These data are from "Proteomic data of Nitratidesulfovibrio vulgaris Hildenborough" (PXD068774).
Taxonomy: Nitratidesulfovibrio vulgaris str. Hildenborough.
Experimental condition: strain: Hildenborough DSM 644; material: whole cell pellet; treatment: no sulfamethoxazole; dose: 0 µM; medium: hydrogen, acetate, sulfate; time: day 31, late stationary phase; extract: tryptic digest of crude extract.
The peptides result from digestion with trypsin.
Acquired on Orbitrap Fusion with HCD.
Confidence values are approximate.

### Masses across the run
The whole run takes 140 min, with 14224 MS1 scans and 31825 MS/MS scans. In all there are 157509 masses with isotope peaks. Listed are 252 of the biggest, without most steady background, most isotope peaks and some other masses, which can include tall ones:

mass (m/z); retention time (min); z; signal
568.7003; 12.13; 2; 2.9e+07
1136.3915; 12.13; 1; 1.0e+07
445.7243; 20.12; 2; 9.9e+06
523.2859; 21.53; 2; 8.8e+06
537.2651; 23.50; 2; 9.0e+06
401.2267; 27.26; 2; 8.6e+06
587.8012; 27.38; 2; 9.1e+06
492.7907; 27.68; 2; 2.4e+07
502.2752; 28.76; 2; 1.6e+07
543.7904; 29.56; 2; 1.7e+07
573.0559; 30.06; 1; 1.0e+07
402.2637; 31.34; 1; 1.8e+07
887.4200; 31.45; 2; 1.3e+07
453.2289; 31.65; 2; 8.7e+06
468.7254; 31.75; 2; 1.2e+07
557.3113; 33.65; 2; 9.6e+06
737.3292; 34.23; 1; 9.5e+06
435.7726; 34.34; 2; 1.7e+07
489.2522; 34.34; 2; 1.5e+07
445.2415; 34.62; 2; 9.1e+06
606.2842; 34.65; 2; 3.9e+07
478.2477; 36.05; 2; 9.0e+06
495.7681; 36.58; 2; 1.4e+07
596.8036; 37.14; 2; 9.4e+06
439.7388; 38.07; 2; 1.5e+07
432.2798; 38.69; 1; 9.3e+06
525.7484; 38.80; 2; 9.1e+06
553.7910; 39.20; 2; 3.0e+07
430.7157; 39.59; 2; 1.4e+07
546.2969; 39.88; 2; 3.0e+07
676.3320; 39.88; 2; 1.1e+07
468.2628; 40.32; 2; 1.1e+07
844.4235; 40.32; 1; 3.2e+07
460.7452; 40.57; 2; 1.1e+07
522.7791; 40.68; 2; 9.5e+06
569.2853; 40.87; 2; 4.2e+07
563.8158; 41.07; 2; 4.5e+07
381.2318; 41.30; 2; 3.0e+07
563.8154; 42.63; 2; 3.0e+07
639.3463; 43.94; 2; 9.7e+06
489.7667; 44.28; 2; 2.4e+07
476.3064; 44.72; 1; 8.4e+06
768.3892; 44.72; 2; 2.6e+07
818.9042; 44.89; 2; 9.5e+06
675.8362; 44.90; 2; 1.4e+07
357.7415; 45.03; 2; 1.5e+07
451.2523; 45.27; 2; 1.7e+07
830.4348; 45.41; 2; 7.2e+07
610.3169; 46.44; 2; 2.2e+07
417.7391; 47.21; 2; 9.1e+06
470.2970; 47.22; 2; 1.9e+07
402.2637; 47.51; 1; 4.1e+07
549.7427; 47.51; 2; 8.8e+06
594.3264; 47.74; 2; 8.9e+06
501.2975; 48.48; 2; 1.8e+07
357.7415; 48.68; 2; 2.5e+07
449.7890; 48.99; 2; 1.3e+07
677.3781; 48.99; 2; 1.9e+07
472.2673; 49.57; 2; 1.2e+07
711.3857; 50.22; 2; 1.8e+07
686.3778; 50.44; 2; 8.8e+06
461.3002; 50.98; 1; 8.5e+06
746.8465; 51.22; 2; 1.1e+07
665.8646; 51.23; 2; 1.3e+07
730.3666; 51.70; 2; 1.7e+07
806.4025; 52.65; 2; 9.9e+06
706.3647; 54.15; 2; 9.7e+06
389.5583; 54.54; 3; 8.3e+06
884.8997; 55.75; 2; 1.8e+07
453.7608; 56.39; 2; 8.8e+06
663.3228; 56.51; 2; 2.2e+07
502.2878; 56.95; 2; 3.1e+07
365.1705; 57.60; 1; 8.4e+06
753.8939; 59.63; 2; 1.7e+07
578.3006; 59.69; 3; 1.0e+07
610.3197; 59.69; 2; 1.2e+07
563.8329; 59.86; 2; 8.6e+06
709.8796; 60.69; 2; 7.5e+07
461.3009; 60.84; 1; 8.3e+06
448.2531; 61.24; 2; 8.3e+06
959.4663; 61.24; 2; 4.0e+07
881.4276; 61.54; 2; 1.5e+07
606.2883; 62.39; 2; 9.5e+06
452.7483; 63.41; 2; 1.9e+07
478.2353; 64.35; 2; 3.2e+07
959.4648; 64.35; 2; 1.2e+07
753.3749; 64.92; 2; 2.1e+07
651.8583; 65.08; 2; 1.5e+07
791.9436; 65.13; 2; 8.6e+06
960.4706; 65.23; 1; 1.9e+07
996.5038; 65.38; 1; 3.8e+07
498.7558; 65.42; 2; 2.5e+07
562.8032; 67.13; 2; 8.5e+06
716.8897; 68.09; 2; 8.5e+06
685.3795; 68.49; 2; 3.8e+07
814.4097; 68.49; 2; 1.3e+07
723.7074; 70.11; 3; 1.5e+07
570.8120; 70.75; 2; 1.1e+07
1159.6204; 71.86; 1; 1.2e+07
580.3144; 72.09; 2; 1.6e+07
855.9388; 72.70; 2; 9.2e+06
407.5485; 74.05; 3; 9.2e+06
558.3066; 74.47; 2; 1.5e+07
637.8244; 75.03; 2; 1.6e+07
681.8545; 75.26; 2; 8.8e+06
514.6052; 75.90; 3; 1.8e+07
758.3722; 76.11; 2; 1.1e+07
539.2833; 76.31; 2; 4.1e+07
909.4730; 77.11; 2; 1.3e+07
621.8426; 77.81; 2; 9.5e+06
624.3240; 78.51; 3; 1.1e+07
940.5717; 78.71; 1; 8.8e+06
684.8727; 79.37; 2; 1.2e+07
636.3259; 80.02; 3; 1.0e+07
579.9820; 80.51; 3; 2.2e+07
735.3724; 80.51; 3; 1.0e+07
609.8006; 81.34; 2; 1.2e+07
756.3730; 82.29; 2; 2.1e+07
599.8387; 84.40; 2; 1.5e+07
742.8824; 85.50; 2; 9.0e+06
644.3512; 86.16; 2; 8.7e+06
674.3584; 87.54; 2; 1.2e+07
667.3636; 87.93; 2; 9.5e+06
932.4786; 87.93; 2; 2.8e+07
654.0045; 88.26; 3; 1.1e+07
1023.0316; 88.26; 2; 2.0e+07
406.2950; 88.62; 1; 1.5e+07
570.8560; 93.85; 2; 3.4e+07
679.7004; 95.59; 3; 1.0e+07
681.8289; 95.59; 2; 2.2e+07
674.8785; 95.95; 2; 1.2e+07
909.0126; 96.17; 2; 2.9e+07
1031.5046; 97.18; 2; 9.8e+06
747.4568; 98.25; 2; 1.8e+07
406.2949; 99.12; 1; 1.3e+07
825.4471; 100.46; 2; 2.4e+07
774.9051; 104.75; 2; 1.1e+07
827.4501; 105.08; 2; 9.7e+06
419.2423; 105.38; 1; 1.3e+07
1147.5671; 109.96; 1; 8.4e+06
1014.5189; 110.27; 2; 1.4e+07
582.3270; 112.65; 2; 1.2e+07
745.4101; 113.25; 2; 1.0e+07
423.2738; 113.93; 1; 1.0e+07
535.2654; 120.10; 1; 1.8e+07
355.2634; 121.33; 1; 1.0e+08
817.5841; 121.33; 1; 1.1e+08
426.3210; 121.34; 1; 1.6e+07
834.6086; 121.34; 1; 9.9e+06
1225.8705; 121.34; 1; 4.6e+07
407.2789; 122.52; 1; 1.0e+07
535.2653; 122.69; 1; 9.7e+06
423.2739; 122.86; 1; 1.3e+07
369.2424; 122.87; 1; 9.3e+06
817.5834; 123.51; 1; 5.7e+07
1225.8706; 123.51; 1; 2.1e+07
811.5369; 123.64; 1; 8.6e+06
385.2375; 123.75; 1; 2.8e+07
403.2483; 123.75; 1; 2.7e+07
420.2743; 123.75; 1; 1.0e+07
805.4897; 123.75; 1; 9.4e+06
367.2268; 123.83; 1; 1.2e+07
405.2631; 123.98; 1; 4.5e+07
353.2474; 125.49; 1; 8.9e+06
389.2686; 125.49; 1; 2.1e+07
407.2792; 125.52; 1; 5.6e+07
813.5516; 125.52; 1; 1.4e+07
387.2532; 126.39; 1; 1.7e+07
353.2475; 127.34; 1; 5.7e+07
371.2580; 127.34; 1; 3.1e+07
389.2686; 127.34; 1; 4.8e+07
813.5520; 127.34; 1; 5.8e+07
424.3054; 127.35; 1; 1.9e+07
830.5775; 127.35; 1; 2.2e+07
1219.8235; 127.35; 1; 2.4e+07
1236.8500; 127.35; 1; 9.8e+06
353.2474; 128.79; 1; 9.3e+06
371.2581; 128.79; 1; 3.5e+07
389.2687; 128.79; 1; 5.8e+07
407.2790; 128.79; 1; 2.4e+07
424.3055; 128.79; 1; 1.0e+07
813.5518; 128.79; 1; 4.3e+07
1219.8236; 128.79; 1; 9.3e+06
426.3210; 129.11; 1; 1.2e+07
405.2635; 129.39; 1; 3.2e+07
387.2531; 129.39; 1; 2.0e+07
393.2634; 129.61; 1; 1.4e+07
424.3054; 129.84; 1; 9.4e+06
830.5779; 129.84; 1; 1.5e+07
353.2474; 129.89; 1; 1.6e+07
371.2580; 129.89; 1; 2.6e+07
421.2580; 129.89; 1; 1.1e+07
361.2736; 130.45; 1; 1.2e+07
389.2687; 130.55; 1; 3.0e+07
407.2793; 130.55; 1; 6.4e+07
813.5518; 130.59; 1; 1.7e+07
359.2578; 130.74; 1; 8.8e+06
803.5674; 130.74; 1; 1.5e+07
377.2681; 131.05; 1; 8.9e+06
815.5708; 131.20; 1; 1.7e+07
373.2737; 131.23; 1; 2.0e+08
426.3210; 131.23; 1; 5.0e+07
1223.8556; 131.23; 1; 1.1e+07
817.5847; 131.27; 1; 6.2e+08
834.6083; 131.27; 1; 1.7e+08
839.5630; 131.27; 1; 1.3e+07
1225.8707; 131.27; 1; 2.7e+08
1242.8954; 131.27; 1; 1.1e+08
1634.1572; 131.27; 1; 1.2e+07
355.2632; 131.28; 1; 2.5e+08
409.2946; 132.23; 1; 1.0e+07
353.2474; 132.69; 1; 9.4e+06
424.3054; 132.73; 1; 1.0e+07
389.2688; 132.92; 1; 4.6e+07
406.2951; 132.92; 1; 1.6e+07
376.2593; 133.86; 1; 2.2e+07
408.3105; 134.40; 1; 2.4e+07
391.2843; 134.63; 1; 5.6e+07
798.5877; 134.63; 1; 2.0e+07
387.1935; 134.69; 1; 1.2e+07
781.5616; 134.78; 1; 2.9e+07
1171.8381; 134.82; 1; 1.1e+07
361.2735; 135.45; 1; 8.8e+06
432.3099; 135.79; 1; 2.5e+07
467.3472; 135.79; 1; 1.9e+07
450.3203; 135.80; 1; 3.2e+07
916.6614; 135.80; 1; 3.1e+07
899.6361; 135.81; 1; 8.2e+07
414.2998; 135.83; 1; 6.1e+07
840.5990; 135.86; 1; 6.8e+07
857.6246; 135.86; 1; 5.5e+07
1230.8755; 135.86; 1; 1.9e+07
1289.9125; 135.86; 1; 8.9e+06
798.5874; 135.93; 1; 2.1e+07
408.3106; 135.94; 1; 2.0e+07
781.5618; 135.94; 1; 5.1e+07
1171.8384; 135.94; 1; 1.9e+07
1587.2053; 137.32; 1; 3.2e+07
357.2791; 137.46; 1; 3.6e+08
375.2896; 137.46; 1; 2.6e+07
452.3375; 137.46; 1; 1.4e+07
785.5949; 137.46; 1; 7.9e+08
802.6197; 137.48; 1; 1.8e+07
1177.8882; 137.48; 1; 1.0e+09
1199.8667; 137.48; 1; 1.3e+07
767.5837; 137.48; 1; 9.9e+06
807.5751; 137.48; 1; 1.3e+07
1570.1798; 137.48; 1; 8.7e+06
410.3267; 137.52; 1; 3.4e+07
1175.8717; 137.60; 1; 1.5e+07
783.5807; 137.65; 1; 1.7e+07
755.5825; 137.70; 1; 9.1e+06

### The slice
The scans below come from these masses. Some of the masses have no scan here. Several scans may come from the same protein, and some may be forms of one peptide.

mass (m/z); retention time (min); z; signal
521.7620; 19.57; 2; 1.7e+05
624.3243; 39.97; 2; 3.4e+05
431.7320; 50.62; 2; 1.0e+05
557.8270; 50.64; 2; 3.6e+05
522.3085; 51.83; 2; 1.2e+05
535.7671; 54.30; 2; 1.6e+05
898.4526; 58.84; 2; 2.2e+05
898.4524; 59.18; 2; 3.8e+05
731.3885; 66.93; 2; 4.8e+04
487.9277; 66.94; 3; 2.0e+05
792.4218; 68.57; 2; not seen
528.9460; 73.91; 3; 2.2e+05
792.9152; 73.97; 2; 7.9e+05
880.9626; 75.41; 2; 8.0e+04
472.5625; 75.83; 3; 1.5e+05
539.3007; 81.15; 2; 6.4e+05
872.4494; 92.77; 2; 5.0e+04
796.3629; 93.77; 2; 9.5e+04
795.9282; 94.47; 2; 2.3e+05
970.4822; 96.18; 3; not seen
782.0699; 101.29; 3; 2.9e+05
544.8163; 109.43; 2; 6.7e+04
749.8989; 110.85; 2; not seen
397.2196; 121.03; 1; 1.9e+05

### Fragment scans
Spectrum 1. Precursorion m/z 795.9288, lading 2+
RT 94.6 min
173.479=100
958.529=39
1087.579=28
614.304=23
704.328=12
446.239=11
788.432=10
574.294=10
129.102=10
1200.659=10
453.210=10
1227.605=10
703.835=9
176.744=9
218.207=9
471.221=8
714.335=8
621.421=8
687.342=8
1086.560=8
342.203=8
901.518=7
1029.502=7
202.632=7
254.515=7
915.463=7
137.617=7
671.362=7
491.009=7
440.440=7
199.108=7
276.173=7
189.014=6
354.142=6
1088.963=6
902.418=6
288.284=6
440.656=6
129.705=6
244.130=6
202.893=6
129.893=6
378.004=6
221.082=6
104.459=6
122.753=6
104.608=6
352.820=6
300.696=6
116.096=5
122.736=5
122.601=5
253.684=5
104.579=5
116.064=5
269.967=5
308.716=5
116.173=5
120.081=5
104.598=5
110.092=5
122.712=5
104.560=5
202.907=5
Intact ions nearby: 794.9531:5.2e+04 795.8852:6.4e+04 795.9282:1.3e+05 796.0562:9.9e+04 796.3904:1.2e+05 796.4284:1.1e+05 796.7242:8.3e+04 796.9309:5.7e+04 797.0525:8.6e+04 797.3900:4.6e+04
Proposed sequence: GVSFLEGLTLQGQNK, probability 0.99
Protein: biotin carboxylase (DVU_2226, Q729X1)
Peak assignments: 120.081 -> F immonium | 129.102 -> a2 | 244.130 -> b3 | 446.239 -> y4 | 574.294 -> y5 | 788.432 -> y7 | 901.518 -> y8 | 958.529 -> y9 | 1087.579 -> y10 | 1200.659 -> y11

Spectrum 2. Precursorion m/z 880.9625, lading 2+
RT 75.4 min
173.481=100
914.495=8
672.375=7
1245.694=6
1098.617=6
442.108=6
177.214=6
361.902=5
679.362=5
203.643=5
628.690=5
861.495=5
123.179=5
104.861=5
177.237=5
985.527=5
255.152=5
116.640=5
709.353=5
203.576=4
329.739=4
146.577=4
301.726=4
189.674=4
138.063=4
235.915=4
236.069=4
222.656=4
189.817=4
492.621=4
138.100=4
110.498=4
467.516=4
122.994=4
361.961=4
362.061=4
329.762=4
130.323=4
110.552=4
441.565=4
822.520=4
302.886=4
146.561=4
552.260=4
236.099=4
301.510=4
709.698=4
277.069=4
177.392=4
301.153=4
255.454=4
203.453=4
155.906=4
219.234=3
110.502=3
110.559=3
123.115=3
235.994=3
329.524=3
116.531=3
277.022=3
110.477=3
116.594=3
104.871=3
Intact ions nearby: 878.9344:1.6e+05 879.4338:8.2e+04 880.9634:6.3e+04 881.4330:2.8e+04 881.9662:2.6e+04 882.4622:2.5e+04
Proposed sequence: QTSAGAFLALEPAVTER, probability 0.90
Protein: Type III secretion inner membrane protein, HrcV family (DVUA0104, Q72WI5)
Peak assignments: 672.375 -> y6 | 914.495 -> y8 | 985.527 -> y9 | 1098.617 -> y10 | 1245.694 -> y11

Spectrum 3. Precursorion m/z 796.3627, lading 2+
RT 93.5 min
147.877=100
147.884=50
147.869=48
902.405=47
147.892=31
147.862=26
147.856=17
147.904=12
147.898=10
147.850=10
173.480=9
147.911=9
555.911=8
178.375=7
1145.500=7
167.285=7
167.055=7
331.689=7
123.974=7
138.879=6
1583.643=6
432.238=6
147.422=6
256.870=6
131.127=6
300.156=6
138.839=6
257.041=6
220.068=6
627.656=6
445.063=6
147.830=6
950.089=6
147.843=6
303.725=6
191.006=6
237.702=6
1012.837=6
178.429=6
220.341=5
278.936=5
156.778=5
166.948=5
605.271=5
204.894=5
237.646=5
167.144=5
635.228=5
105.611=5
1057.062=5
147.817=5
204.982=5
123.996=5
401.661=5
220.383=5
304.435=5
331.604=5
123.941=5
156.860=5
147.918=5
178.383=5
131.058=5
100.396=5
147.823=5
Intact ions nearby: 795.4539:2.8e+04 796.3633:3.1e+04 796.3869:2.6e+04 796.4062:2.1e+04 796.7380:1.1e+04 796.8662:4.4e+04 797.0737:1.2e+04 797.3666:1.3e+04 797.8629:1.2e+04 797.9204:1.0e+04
Proposed sequence: IDAFGWPEEDWAR, probability 0.90
Protein: biotin carboxylase (DVU_2226, Q729X1)
Peak assignments: 300.156 -> b3 | 432.238 -> y3 | 902.405 -> y7 | 1145.500 -> y9

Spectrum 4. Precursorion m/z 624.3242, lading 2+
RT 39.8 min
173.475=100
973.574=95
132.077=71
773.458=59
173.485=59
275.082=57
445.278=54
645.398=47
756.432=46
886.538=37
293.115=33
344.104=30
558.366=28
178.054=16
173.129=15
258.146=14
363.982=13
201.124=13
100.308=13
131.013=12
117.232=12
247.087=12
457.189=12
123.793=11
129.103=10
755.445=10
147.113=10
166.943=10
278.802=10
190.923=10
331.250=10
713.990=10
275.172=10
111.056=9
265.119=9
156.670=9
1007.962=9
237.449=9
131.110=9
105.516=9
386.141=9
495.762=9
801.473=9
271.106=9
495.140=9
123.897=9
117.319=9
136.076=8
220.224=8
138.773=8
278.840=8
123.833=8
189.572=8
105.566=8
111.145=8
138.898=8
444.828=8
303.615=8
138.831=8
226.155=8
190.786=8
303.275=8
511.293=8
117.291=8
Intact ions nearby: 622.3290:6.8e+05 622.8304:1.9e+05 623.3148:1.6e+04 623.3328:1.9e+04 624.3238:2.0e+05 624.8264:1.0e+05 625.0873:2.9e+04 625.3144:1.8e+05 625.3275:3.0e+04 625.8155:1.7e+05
Proposed sequence: NC(cam)SIQSIGLQK, probability 0.99
Protein: biotin carboxylase (DVU_2226, Q729X1)
Peak assignments: 129.103 -> y1-18 | 147.113 -> y1 | 173.129 -> internal SI-28 | 201.124 -> internal SI | 247.087 -> a2 | 258.146 -> y2-17 | 275.082 -> b2 | 275.172 -> y2 | 344.104 -> b3-18 | 445.278 -> y4 | 457.189 -> b4-18 | 558.366 -> y5 | 645.398 -> y6 | 755.445 -> y7-18 | 756.432 -> y7-17 | 773.458 -> y7 | 886.538 -> y8 | 973.574 -> y9

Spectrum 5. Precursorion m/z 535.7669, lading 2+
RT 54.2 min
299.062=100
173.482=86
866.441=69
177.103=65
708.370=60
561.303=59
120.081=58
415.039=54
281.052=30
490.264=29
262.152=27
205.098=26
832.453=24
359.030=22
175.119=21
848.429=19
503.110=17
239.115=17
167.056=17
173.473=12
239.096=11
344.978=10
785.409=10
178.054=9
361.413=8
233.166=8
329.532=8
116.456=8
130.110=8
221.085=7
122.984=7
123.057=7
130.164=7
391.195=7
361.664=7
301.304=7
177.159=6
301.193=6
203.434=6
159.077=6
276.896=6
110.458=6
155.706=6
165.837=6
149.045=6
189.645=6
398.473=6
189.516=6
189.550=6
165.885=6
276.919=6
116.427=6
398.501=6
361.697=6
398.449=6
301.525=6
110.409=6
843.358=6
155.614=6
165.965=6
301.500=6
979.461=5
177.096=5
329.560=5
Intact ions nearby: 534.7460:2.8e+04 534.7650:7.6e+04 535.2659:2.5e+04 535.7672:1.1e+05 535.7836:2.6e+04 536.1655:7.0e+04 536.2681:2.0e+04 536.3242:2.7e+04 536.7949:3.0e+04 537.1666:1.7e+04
Proposed sequence: GFGTFAVESR, probability 0.99
Protein: DNA-binding protein HU (hup-3, Q72B43)
Peak assignments: 120.081 -> F immonium | 175.119 -> y1 | 177.103 -> a2 | 205.098 -> b2 | 262.152 -> y2 | 391.195 -> y3 | 490.264 -> y4 | 561.303 -> y5 | 708.370 -> y6 | 848.429 -> y8-18 | 866.441 -> y8

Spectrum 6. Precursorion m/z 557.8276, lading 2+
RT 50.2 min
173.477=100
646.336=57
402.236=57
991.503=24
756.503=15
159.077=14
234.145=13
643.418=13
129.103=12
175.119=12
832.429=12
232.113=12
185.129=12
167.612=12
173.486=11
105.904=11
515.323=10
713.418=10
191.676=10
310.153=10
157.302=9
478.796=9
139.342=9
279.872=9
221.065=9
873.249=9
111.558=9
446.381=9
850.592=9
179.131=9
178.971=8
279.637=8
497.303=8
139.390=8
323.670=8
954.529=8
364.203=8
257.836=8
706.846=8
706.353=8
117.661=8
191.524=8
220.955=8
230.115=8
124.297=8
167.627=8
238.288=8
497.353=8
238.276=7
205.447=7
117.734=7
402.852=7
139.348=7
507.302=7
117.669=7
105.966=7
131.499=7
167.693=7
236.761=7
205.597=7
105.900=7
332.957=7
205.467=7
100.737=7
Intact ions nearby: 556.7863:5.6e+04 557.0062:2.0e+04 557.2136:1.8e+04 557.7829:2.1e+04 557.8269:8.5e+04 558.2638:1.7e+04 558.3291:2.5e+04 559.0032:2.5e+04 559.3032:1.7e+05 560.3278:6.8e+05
Proposed sequence: TGAEIKIPASK, probability 0.99
Protein: DNA-binding protein HU (hup-3, Q72B43)
Peak assignments: 129.103 -> y1-18 | 159.077 -> b2 | 230.115 -> b3 | 234.145 -> y2 | 402.236 -> y4 | 478.796 -> y9^2 | 497.303 -> y5-18 | 507.302 -> y10^2 | 515.323 -> y5 | 643.418 -> y6 | 713.418 -> b7 | 756.503 -> y7

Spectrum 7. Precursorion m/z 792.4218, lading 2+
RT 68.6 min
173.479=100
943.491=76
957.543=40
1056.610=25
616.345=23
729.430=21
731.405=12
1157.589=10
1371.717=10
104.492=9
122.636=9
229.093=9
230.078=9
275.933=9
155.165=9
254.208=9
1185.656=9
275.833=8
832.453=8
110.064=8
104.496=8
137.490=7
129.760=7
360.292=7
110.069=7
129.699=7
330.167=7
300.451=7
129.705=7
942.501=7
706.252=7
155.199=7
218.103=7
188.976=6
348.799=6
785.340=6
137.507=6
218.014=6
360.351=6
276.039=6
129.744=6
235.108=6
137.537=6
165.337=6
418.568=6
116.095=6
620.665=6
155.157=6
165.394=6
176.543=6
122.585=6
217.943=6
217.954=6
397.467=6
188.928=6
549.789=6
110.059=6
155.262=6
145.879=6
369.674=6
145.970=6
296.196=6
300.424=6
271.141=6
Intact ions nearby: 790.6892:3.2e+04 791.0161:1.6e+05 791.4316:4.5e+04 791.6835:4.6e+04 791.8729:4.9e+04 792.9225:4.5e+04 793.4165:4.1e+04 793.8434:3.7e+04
Proposed sequence: VNGQEVDLIAEQIR, probability 0.90
Protein: biotin carboxylase (DVU_2226, Q729X1)
Peak assignments: 271.141 -> b3 | 616.345 -> y5 | 729.430 -> y6 | 957.543 -> y8 | 1056.610 -> y9 | 1185.656 -> y10

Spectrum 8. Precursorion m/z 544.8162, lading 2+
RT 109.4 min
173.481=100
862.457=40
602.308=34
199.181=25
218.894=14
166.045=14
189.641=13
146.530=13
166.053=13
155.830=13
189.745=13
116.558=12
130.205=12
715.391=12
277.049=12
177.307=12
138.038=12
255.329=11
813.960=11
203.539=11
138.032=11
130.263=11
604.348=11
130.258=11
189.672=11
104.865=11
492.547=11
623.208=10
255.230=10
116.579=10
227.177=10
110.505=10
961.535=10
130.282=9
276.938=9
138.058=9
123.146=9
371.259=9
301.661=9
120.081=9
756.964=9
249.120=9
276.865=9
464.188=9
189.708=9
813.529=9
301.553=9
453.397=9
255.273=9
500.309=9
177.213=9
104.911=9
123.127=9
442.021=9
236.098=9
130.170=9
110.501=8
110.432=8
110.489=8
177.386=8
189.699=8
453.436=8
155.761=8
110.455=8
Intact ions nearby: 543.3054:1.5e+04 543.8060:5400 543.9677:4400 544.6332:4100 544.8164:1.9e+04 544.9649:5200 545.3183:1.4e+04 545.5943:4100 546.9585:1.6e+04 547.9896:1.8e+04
Proposed sequence: LIFIGPSWR, probability 0.90
Protein: biotin carboxylase (DVU_2226, Q729X1)
Peak assignments: 120.081 -> F immonium | 199.181 -> a2 | 227.177 -> b2 | 301.661 -> y5^2 | 602.308 -> y5 | 715.391 -> y6 | 862.457 -> y7

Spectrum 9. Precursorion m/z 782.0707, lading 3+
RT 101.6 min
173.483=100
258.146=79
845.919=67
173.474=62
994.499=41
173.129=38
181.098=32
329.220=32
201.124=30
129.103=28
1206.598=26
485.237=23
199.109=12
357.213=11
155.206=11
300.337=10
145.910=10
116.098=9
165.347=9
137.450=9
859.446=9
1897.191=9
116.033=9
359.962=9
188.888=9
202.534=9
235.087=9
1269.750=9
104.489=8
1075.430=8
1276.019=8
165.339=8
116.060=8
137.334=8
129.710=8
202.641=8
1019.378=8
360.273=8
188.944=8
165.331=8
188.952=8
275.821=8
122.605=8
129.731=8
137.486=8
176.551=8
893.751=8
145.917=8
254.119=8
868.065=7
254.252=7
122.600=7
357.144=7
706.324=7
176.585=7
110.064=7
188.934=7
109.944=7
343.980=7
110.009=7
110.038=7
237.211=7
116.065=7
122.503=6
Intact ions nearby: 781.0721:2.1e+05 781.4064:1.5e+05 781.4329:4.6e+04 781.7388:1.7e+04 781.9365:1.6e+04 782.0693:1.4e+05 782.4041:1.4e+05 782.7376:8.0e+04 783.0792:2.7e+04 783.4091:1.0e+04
Proposed sequence: SLGVPTVPGSDKPIYDELEAEK, probability 0.60
Protein: biotin carboxylase (DVU_2226, Q729X1), if the peptide is right
Peak assignments: 129.103 -> y1-18 | 173.129 -> a2 | 201.124 -> b2 | 258.146 -> b3 | 329.220 -> a4 | 357.144 -> internal PGSD | 357.213 -> b4 | 485.237 -> internal PGSDK | 845.919 -> y15^2 | 994.499 -> y18^2 | 1206.598 -> y10

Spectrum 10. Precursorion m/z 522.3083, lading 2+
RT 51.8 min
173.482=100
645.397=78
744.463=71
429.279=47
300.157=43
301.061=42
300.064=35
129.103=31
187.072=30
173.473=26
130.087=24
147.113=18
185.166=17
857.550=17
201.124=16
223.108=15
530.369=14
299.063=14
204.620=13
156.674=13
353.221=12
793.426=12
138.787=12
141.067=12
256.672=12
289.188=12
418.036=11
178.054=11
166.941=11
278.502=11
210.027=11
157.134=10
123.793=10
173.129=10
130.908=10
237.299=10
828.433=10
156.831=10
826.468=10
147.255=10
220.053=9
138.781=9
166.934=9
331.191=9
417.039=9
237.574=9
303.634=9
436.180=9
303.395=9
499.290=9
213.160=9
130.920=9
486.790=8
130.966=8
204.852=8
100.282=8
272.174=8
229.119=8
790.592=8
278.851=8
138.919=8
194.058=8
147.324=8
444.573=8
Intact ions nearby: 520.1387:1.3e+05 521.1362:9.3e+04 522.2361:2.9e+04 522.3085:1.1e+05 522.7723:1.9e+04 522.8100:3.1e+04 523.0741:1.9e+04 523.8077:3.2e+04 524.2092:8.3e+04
Proposed sequence: ADLVDKIAAK, probability 0.99
Protein: DNA-binding protein HU (hup-3, Q72B43)
Peak assignments: 129.103 -> y1-18 | 130.087 -> y1-17 | 147.113 -> y1 | 187.072 -> b2 | 201.124 -> y2-17 | 289.188 -> y3 | 300.157 -> b3 | 429.279 -> y8^2 | 486.790 -> y9^2 | 530.369 -> y5 | 645.397 -> y6 | 744.463 -> y7 | 826.468 -> b8 | 857.550 -> y8

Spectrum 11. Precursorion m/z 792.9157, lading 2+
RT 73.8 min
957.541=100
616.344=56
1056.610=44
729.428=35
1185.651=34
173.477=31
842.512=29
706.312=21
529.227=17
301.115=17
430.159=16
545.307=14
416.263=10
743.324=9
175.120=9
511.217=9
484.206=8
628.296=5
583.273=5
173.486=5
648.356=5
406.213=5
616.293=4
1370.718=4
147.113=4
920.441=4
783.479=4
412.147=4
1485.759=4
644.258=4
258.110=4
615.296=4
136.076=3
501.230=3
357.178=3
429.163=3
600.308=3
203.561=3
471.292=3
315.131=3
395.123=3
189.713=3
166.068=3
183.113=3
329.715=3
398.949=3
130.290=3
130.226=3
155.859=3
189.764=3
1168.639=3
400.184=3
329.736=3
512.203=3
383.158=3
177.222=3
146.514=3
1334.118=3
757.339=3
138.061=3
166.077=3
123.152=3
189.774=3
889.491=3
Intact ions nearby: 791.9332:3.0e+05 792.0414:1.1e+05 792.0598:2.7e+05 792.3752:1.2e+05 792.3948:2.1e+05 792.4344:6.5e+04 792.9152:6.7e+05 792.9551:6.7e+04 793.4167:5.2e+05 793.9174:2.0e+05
Against scan 7, the neutral mass is about 0.99 Da heavier. Shared peaks include scan 7's y5, y6, y8, y9 and y10.
Proposed sequence: VN(deam)GQEVDLIAEQIR, probability 0.99
Protein: biotin carboxylase (DVU_2226, Q729X1)
Peak assignments: 175.120 -> y1 | 258.110 -> internal QE | 301.115 -> internal N(deam)GQ | 315.131 -> internal GQE | 357.178 -> internal QEV | 383.158 -> b4-17 | 400.184 -> b4 | 416.263 -> y3 | 430.159 -> internal N(deam)GQE | 501.230 -> a5 | 511.217 -> b5-18 | 512.203 -> b5-17 | 529.227 -> b5 | 545.307 -> y4 | 616.344 -> y5 | 628.296 -> b6 | 648.356 -> y11-18^2 | 729.428 -> y6 | 743.324 -> b7 | 842.512 -> y7 | 957.541 -> y8 | 1056.610 -> y9 | 1185.651 -> y10 | 1485.759 -> y13

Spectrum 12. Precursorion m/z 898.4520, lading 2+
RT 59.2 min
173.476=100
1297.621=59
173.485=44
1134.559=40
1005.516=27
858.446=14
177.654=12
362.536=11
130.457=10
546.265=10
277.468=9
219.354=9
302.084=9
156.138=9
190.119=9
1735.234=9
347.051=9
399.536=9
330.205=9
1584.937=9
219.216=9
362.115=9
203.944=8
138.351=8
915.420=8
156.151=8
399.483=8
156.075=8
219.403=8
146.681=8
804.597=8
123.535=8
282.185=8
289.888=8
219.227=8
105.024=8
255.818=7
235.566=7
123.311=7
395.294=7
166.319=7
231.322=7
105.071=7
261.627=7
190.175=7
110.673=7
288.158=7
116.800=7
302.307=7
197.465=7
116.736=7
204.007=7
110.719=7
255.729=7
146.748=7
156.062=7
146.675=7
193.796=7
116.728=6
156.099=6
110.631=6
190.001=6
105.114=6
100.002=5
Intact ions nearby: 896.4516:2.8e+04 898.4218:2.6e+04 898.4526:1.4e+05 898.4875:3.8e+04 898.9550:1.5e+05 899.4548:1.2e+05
Proposed sequence: VAQSLYEFQEQQGIR, probability 0.90
Protein: biotin carboxylase (DVU_2226, Q729X1)
Peak assignments: 858.446 -> y7 | 1005.516 -> y8 | 1134.559 -> y9 | 1297.621 -> y10

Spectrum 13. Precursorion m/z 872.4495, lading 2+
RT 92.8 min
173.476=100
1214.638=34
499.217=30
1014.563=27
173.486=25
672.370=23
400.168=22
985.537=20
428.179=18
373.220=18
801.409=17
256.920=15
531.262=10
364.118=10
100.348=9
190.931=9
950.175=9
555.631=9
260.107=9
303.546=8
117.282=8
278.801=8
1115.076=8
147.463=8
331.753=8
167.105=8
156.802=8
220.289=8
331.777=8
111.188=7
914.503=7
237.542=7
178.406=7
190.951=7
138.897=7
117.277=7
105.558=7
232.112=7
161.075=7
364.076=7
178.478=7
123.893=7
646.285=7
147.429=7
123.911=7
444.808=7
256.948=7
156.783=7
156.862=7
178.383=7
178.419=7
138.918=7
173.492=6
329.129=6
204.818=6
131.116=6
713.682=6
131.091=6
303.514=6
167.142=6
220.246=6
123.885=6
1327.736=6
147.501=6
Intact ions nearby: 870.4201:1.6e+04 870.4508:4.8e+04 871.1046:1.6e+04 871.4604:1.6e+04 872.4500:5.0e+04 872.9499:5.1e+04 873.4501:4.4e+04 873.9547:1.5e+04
Against scan 2, this peptide measures about 17.03 Da lighter. The peaks in common include scan 2's y6, y8 and y9.
Proposed sequence: (pyro)-QTSAGAFLALEPAVTER, probability 0.90
Protein: Type III secretion inner membrane protein, HrcV family (DVUA0104, Q72WI5)
Peak assignments: 428.179 -> b5 | 499.217 -> b6 | 646.285 -> b7 | 672.370 -> y6 | 801.409 -> y7 | 914.503 -> y8 | 985.537 -> y9

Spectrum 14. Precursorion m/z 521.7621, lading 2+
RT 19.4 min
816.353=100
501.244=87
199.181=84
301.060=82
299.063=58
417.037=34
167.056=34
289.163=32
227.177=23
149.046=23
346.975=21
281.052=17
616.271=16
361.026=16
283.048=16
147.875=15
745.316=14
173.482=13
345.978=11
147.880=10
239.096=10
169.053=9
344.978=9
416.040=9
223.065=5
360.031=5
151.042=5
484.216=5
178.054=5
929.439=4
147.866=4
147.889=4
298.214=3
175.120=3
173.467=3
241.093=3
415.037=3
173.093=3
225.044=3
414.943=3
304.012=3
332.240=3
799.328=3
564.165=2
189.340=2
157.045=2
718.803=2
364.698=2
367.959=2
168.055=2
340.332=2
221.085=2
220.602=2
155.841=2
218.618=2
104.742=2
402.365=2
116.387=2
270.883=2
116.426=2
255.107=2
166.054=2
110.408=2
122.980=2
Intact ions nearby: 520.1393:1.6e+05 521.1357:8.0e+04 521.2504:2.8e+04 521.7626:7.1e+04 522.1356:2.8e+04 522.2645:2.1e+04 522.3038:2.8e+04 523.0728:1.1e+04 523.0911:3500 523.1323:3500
Proposed sequence: LIAEDPDNR, probability 0.99
Protein: biotin carboxylase (DVU_2226, Q729X1)
Peak assignments: 175.120 -> y1 | 199.181 -> a2 | 227.177 -> b2 | 289.163 -> y2 | 298.214 -> b3 | 484.216 -> y4-17 | 501.244 -> y4 | 616.271 -> y5 | 745.316 -> y6 | 799.328 -> y7-17 | 816.353 -> y7 | 929.439 -> y8

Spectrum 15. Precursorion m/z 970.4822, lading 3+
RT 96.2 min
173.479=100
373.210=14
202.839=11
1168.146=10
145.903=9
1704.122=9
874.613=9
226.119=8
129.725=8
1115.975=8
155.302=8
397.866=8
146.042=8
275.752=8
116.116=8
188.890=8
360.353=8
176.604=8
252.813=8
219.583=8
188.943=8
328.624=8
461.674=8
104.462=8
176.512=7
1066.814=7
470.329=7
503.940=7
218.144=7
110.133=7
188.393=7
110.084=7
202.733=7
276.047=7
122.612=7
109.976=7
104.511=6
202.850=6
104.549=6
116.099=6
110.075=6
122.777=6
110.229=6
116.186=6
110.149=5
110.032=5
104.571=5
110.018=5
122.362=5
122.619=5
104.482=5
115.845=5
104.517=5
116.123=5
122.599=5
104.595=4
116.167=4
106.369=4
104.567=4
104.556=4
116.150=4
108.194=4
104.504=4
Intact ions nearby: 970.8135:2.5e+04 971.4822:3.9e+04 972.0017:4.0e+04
Proposed sequence: no reliable match

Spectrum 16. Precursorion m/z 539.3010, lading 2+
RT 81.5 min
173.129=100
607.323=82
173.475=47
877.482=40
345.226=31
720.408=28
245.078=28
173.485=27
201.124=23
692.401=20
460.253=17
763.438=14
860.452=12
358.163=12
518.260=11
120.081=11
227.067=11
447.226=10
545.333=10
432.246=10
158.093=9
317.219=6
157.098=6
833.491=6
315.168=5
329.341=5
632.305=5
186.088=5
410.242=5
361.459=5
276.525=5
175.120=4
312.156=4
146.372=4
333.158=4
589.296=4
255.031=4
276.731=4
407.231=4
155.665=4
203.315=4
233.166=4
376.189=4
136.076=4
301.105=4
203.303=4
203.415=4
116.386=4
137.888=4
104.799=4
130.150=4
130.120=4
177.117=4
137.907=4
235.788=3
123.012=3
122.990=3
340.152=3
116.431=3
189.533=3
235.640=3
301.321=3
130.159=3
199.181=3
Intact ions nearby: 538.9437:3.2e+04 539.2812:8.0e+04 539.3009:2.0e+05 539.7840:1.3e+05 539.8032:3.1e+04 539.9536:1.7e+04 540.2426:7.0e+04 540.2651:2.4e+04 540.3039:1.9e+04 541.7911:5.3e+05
Proposed sequence: SLNAFLDAVK, probability 0.99
Protein: DNA-binding protein HU (hup-3, Q72B43)
Peak assignments: 120.081 -> F immonium | 173.129 -> a2 | 201.124 -> b2 | 315.168 -> b3 | 317.219 -> y3 | 333.158 -> internal NAF | 376.189 -> internal FLD | 432.246 -> y4 | 447.226 -> internal AFLD | 545.333 -> y5 | 692.401 -> y6 | 763.438 -> y7 | 860.452 -> y8-17 | 877.482 -> y8
Looks chimeric with: EDLIFDLGR [z=2] - 175.120 -> y1 | 245.078 -> b2 | 345.226 -> y3 | 358.163 -> b3 | 460.253 -> y4 | 607.323 -> y5 | 720.408 -> y6 | 833.491 -> y7

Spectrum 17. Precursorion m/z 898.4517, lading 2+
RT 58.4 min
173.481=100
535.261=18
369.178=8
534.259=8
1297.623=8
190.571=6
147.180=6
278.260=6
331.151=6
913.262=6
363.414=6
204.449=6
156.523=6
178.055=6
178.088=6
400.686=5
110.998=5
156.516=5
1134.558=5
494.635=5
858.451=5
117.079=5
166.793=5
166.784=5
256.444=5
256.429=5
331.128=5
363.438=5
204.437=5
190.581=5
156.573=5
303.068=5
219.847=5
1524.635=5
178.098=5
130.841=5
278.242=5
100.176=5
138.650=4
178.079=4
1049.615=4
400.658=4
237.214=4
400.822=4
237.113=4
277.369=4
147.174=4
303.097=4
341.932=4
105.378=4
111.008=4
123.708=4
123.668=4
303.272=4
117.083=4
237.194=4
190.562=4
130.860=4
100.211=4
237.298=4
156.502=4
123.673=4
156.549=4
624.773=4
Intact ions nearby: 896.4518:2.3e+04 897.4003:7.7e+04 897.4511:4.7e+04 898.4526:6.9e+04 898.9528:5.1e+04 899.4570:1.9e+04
Same precursor as scan 12. Shared peaks include scan 12's y7, y9 and y10.
Proposed sequence: VAQSLYEFQEQQGIR, probability 0.60
Protein: biotin carboxylase (DVU_2226, Q729X1), if the peptide is right
Peak assignments: 369.178 -> b4-17 | 858.451 -> y7 | 1134.558 -> y9 | 1297.623 -> y10

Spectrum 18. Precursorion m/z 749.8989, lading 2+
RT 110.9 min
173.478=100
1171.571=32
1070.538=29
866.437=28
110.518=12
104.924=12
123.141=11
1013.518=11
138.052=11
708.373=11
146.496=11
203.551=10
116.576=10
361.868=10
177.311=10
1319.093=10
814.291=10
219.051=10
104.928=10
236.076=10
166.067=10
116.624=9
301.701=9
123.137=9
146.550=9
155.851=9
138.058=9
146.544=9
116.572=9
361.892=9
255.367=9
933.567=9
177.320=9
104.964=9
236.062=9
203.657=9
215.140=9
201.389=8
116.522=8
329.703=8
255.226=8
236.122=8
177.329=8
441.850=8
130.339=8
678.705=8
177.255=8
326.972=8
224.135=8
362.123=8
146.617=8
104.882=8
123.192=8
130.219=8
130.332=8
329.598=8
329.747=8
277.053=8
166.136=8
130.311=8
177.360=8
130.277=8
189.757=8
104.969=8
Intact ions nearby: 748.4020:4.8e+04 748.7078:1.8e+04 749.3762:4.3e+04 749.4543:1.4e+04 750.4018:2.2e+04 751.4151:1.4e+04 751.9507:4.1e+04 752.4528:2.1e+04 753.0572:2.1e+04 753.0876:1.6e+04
Proposed sequence: LTLTGFGTFAVESR, probability 0.90
Protein: DNA-binding protein HU (hup-3, Q72B43)
Peak assignments: 215.140 -> b2 | 708.373 -> y6 | 866.437 -> y8 | 1013.518 -> y9 | 1070.538 -> y10 | 1171.571 -> y11

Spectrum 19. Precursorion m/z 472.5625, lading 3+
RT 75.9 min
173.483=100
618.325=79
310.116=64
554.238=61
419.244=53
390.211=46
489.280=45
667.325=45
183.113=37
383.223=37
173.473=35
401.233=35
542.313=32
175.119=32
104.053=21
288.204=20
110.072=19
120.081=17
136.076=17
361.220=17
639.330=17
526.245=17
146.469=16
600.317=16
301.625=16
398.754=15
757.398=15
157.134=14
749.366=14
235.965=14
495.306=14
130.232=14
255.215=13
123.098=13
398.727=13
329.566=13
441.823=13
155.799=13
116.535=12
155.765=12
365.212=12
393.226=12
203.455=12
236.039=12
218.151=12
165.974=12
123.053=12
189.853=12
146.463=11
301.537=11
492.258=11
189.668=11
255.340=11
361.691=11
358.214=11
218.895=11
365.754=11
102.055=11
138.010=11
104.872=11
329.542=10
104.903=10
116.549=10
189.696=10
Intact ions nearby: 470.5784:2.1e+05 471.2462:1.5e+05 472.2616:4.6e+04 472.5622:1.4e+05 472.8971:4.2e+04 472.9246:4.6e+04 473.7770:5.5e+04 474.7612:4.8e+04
Proposed sequence: DGHPFLMEVNTR, probability 0.99
Protein: biotin carboxylase (DVU_2226, Q729X1)
Peak assignments: 102.055 -> E immonium | 104.053 -> M immonium | 110.072 -> H immonium | 120.081 -> F immonium | 175.119 -> y1 | 310.116 -> b3 | 358.214 -> internal PFL | 390.211 -> y3 | 489.280 -> y4 | 526.245 -> a5 | 554.238 -> b5 | 600.317 -> y5-18 | 618.325 -> y5 | 639.330 -> a6 | 667.325 -> b6 | 749.366 -> y6

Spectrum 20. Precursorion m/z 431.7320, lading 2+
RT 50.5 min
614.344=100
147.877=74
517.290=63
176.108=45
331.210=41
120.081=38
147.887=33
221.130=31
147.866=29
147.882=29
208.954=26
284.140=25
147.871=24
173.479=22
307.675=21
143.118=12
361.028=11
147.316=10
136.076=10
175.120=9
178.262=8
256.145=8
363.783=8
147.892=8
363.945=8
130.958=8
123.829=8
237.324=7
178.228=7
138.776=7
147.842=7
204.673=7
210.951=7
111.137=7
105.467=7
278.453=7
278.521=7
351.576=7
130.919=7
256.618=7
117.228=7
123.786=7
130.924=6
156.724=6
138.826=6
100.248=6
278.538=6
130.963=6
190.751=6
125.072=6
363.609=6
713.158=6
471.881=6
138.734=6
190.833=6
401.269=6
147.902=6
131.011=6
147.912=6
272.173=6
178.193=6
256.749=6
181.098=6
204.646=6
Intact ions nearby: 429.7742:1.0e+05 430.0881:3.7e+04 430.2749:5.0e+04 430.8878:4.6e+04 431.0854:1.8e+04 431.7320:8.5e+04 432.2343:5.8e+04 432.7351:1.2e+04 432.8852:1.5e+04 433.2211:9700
Proposed sequence: FTPWVGR, probability 0.90
Protein: biotin carboxylase (DVU_2226, Q729X1)
Peak assignments: 120.081 -> F immonium | 175.120 -> y1 | 221.130 -> a2 | 307.675 -> y5^2 | 331.210 -> y3 | 517.290 -> y4 | 614.344 -> y5

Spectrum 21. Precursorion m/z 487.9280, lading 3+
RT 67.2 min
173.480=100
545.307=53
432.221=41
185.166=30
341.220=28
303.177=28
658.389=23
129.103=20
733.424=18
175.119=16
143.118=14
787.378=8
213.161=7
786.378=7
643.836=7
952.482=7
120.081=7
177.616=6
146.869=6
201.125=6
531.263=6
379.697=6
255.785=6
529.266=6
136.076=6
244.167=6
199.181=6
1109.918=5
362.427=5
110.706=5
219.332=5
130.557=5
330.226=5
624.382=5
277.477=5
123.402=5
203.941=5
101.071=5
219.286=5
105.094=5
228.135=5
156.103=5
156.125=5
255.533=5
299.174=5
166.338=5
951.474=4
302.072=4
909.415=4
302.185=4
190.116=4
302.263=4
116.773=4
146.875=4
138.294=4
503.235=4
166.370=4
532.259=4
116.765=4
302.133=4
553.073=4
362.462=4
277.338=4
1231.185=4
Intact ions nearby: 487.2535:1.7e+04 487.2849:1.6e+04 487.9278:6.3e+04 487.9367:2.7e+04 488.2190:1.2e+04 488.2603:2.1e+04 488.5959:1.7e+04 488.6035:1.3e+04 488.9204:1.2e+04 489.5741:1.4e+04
Proposed sequence: QFKDEGVLIEQR, probability 0.90
Protein: biotin carboxylase (DVU_2226, Q729X1)
Peak assignments: 101.071 -> a1 | 120.081 -> F immonium | 175.119 -> y1 | 303.177 -> y2 | 432.221 -> y3 | 545.307 -> y4 | 658.389 -> y5 | 786.378 -> b7-18

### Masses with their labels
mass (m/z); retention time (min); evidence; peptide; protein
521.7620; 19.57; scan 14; LIAEDPDNR; biotin carboxylase (Q729X1)
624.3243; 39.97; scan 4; NC(cam)SIQSIGLQK; biotin carboxylase (Q729X1)
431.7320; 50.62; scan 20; FTPWVGR; biotin carboxylase (Q729X1)
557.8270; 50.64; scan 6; TGAEIKIPASK; hup-3
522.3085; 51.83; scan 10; ADLVDKIAAK; hup-3
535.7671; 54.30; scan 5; GFGTFAVESR; hup-3
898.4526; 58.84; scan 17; VAQSLYEFQEQQGIR (uncertain); biotin carboxylase (Q729X1), if the peptide is right
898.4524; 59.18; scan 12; VAQSLYEFQEQQGIR; biotin carboxylase (Q729X1)
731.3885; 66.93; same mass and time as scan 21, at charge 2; QFKDEGVLIEQR; biotin carboxylase (Q729X1)
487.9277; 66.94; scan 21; QFKDEGVLIEQR; biotin carboxylase (Q729X1)
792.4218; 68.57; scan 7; VNGQEVDLIAEQIR; biotin carboxylase (Q729X1)
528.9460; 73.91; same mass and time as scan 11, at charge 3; VN(deam)GQEVDLIAEQIR; biotin carboxylase (Q729X1)
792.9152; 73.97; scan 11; VN(deam)GQEVDLIAEQIR; biotin carboxylase (Q729X1)
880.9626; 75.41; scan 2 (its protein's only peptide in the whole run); QTSAGAFLALEPAVTER; Type III secretion inner membrane protein, HrcV family (Q72WI5) (rests on one peptide)
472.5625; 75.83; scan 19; DGHPFLMEVNTR; biotin carboxylase (Q729X1)
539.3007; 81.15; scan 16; SLNAFLDAVK; hup-3
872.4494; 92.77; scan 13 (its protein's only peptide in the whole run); (pyro)-QTSAGAFLALEPAVTER; Type III secretion inner membrane protein, HrcV family (Q72WI5) (rests on one peptide)
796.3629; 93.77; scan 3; IDAFGWPEEDWAR; biotin carboxylase (Q729X1)
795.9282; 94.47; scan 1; GVSFLEGLTLQGQNK; biotin carboxylase (Q729X1)
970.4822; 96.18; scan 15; unknown; -
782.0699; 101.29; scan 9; SLGVPTVPGSDKPIYDELEAEK (uncertain); biotin carboxylase (Q729X1), if the peptide is right
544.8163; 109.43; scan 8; LIFIGPSWR; biotin carboxylase (Q729X1)
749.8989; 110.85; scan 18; LTLTGFGTFAVESR; hup-3
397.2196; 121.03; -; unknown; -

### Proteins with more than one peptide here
- Scans 1, 3, 4, 7, 8, 11, 12, 14, 19, 20 and 21: 10 peptides of biotin carboxylase (DVU_2226, Q729X1). These scans cover residues 105-113, 152-166, 206-217, 244-254, 306-317, 331-344, 369-397 and 435-449 of its 471 residues. Scans 9 and 17 may belong here too.
- Scans 5, 6, 10, 16 and 18: 5 peptides of DNA-binding protein HU (hup-3, Q72B43). These scans cover residues 4-13, 24-33, 42-55 and 65-75 of its 90 residues.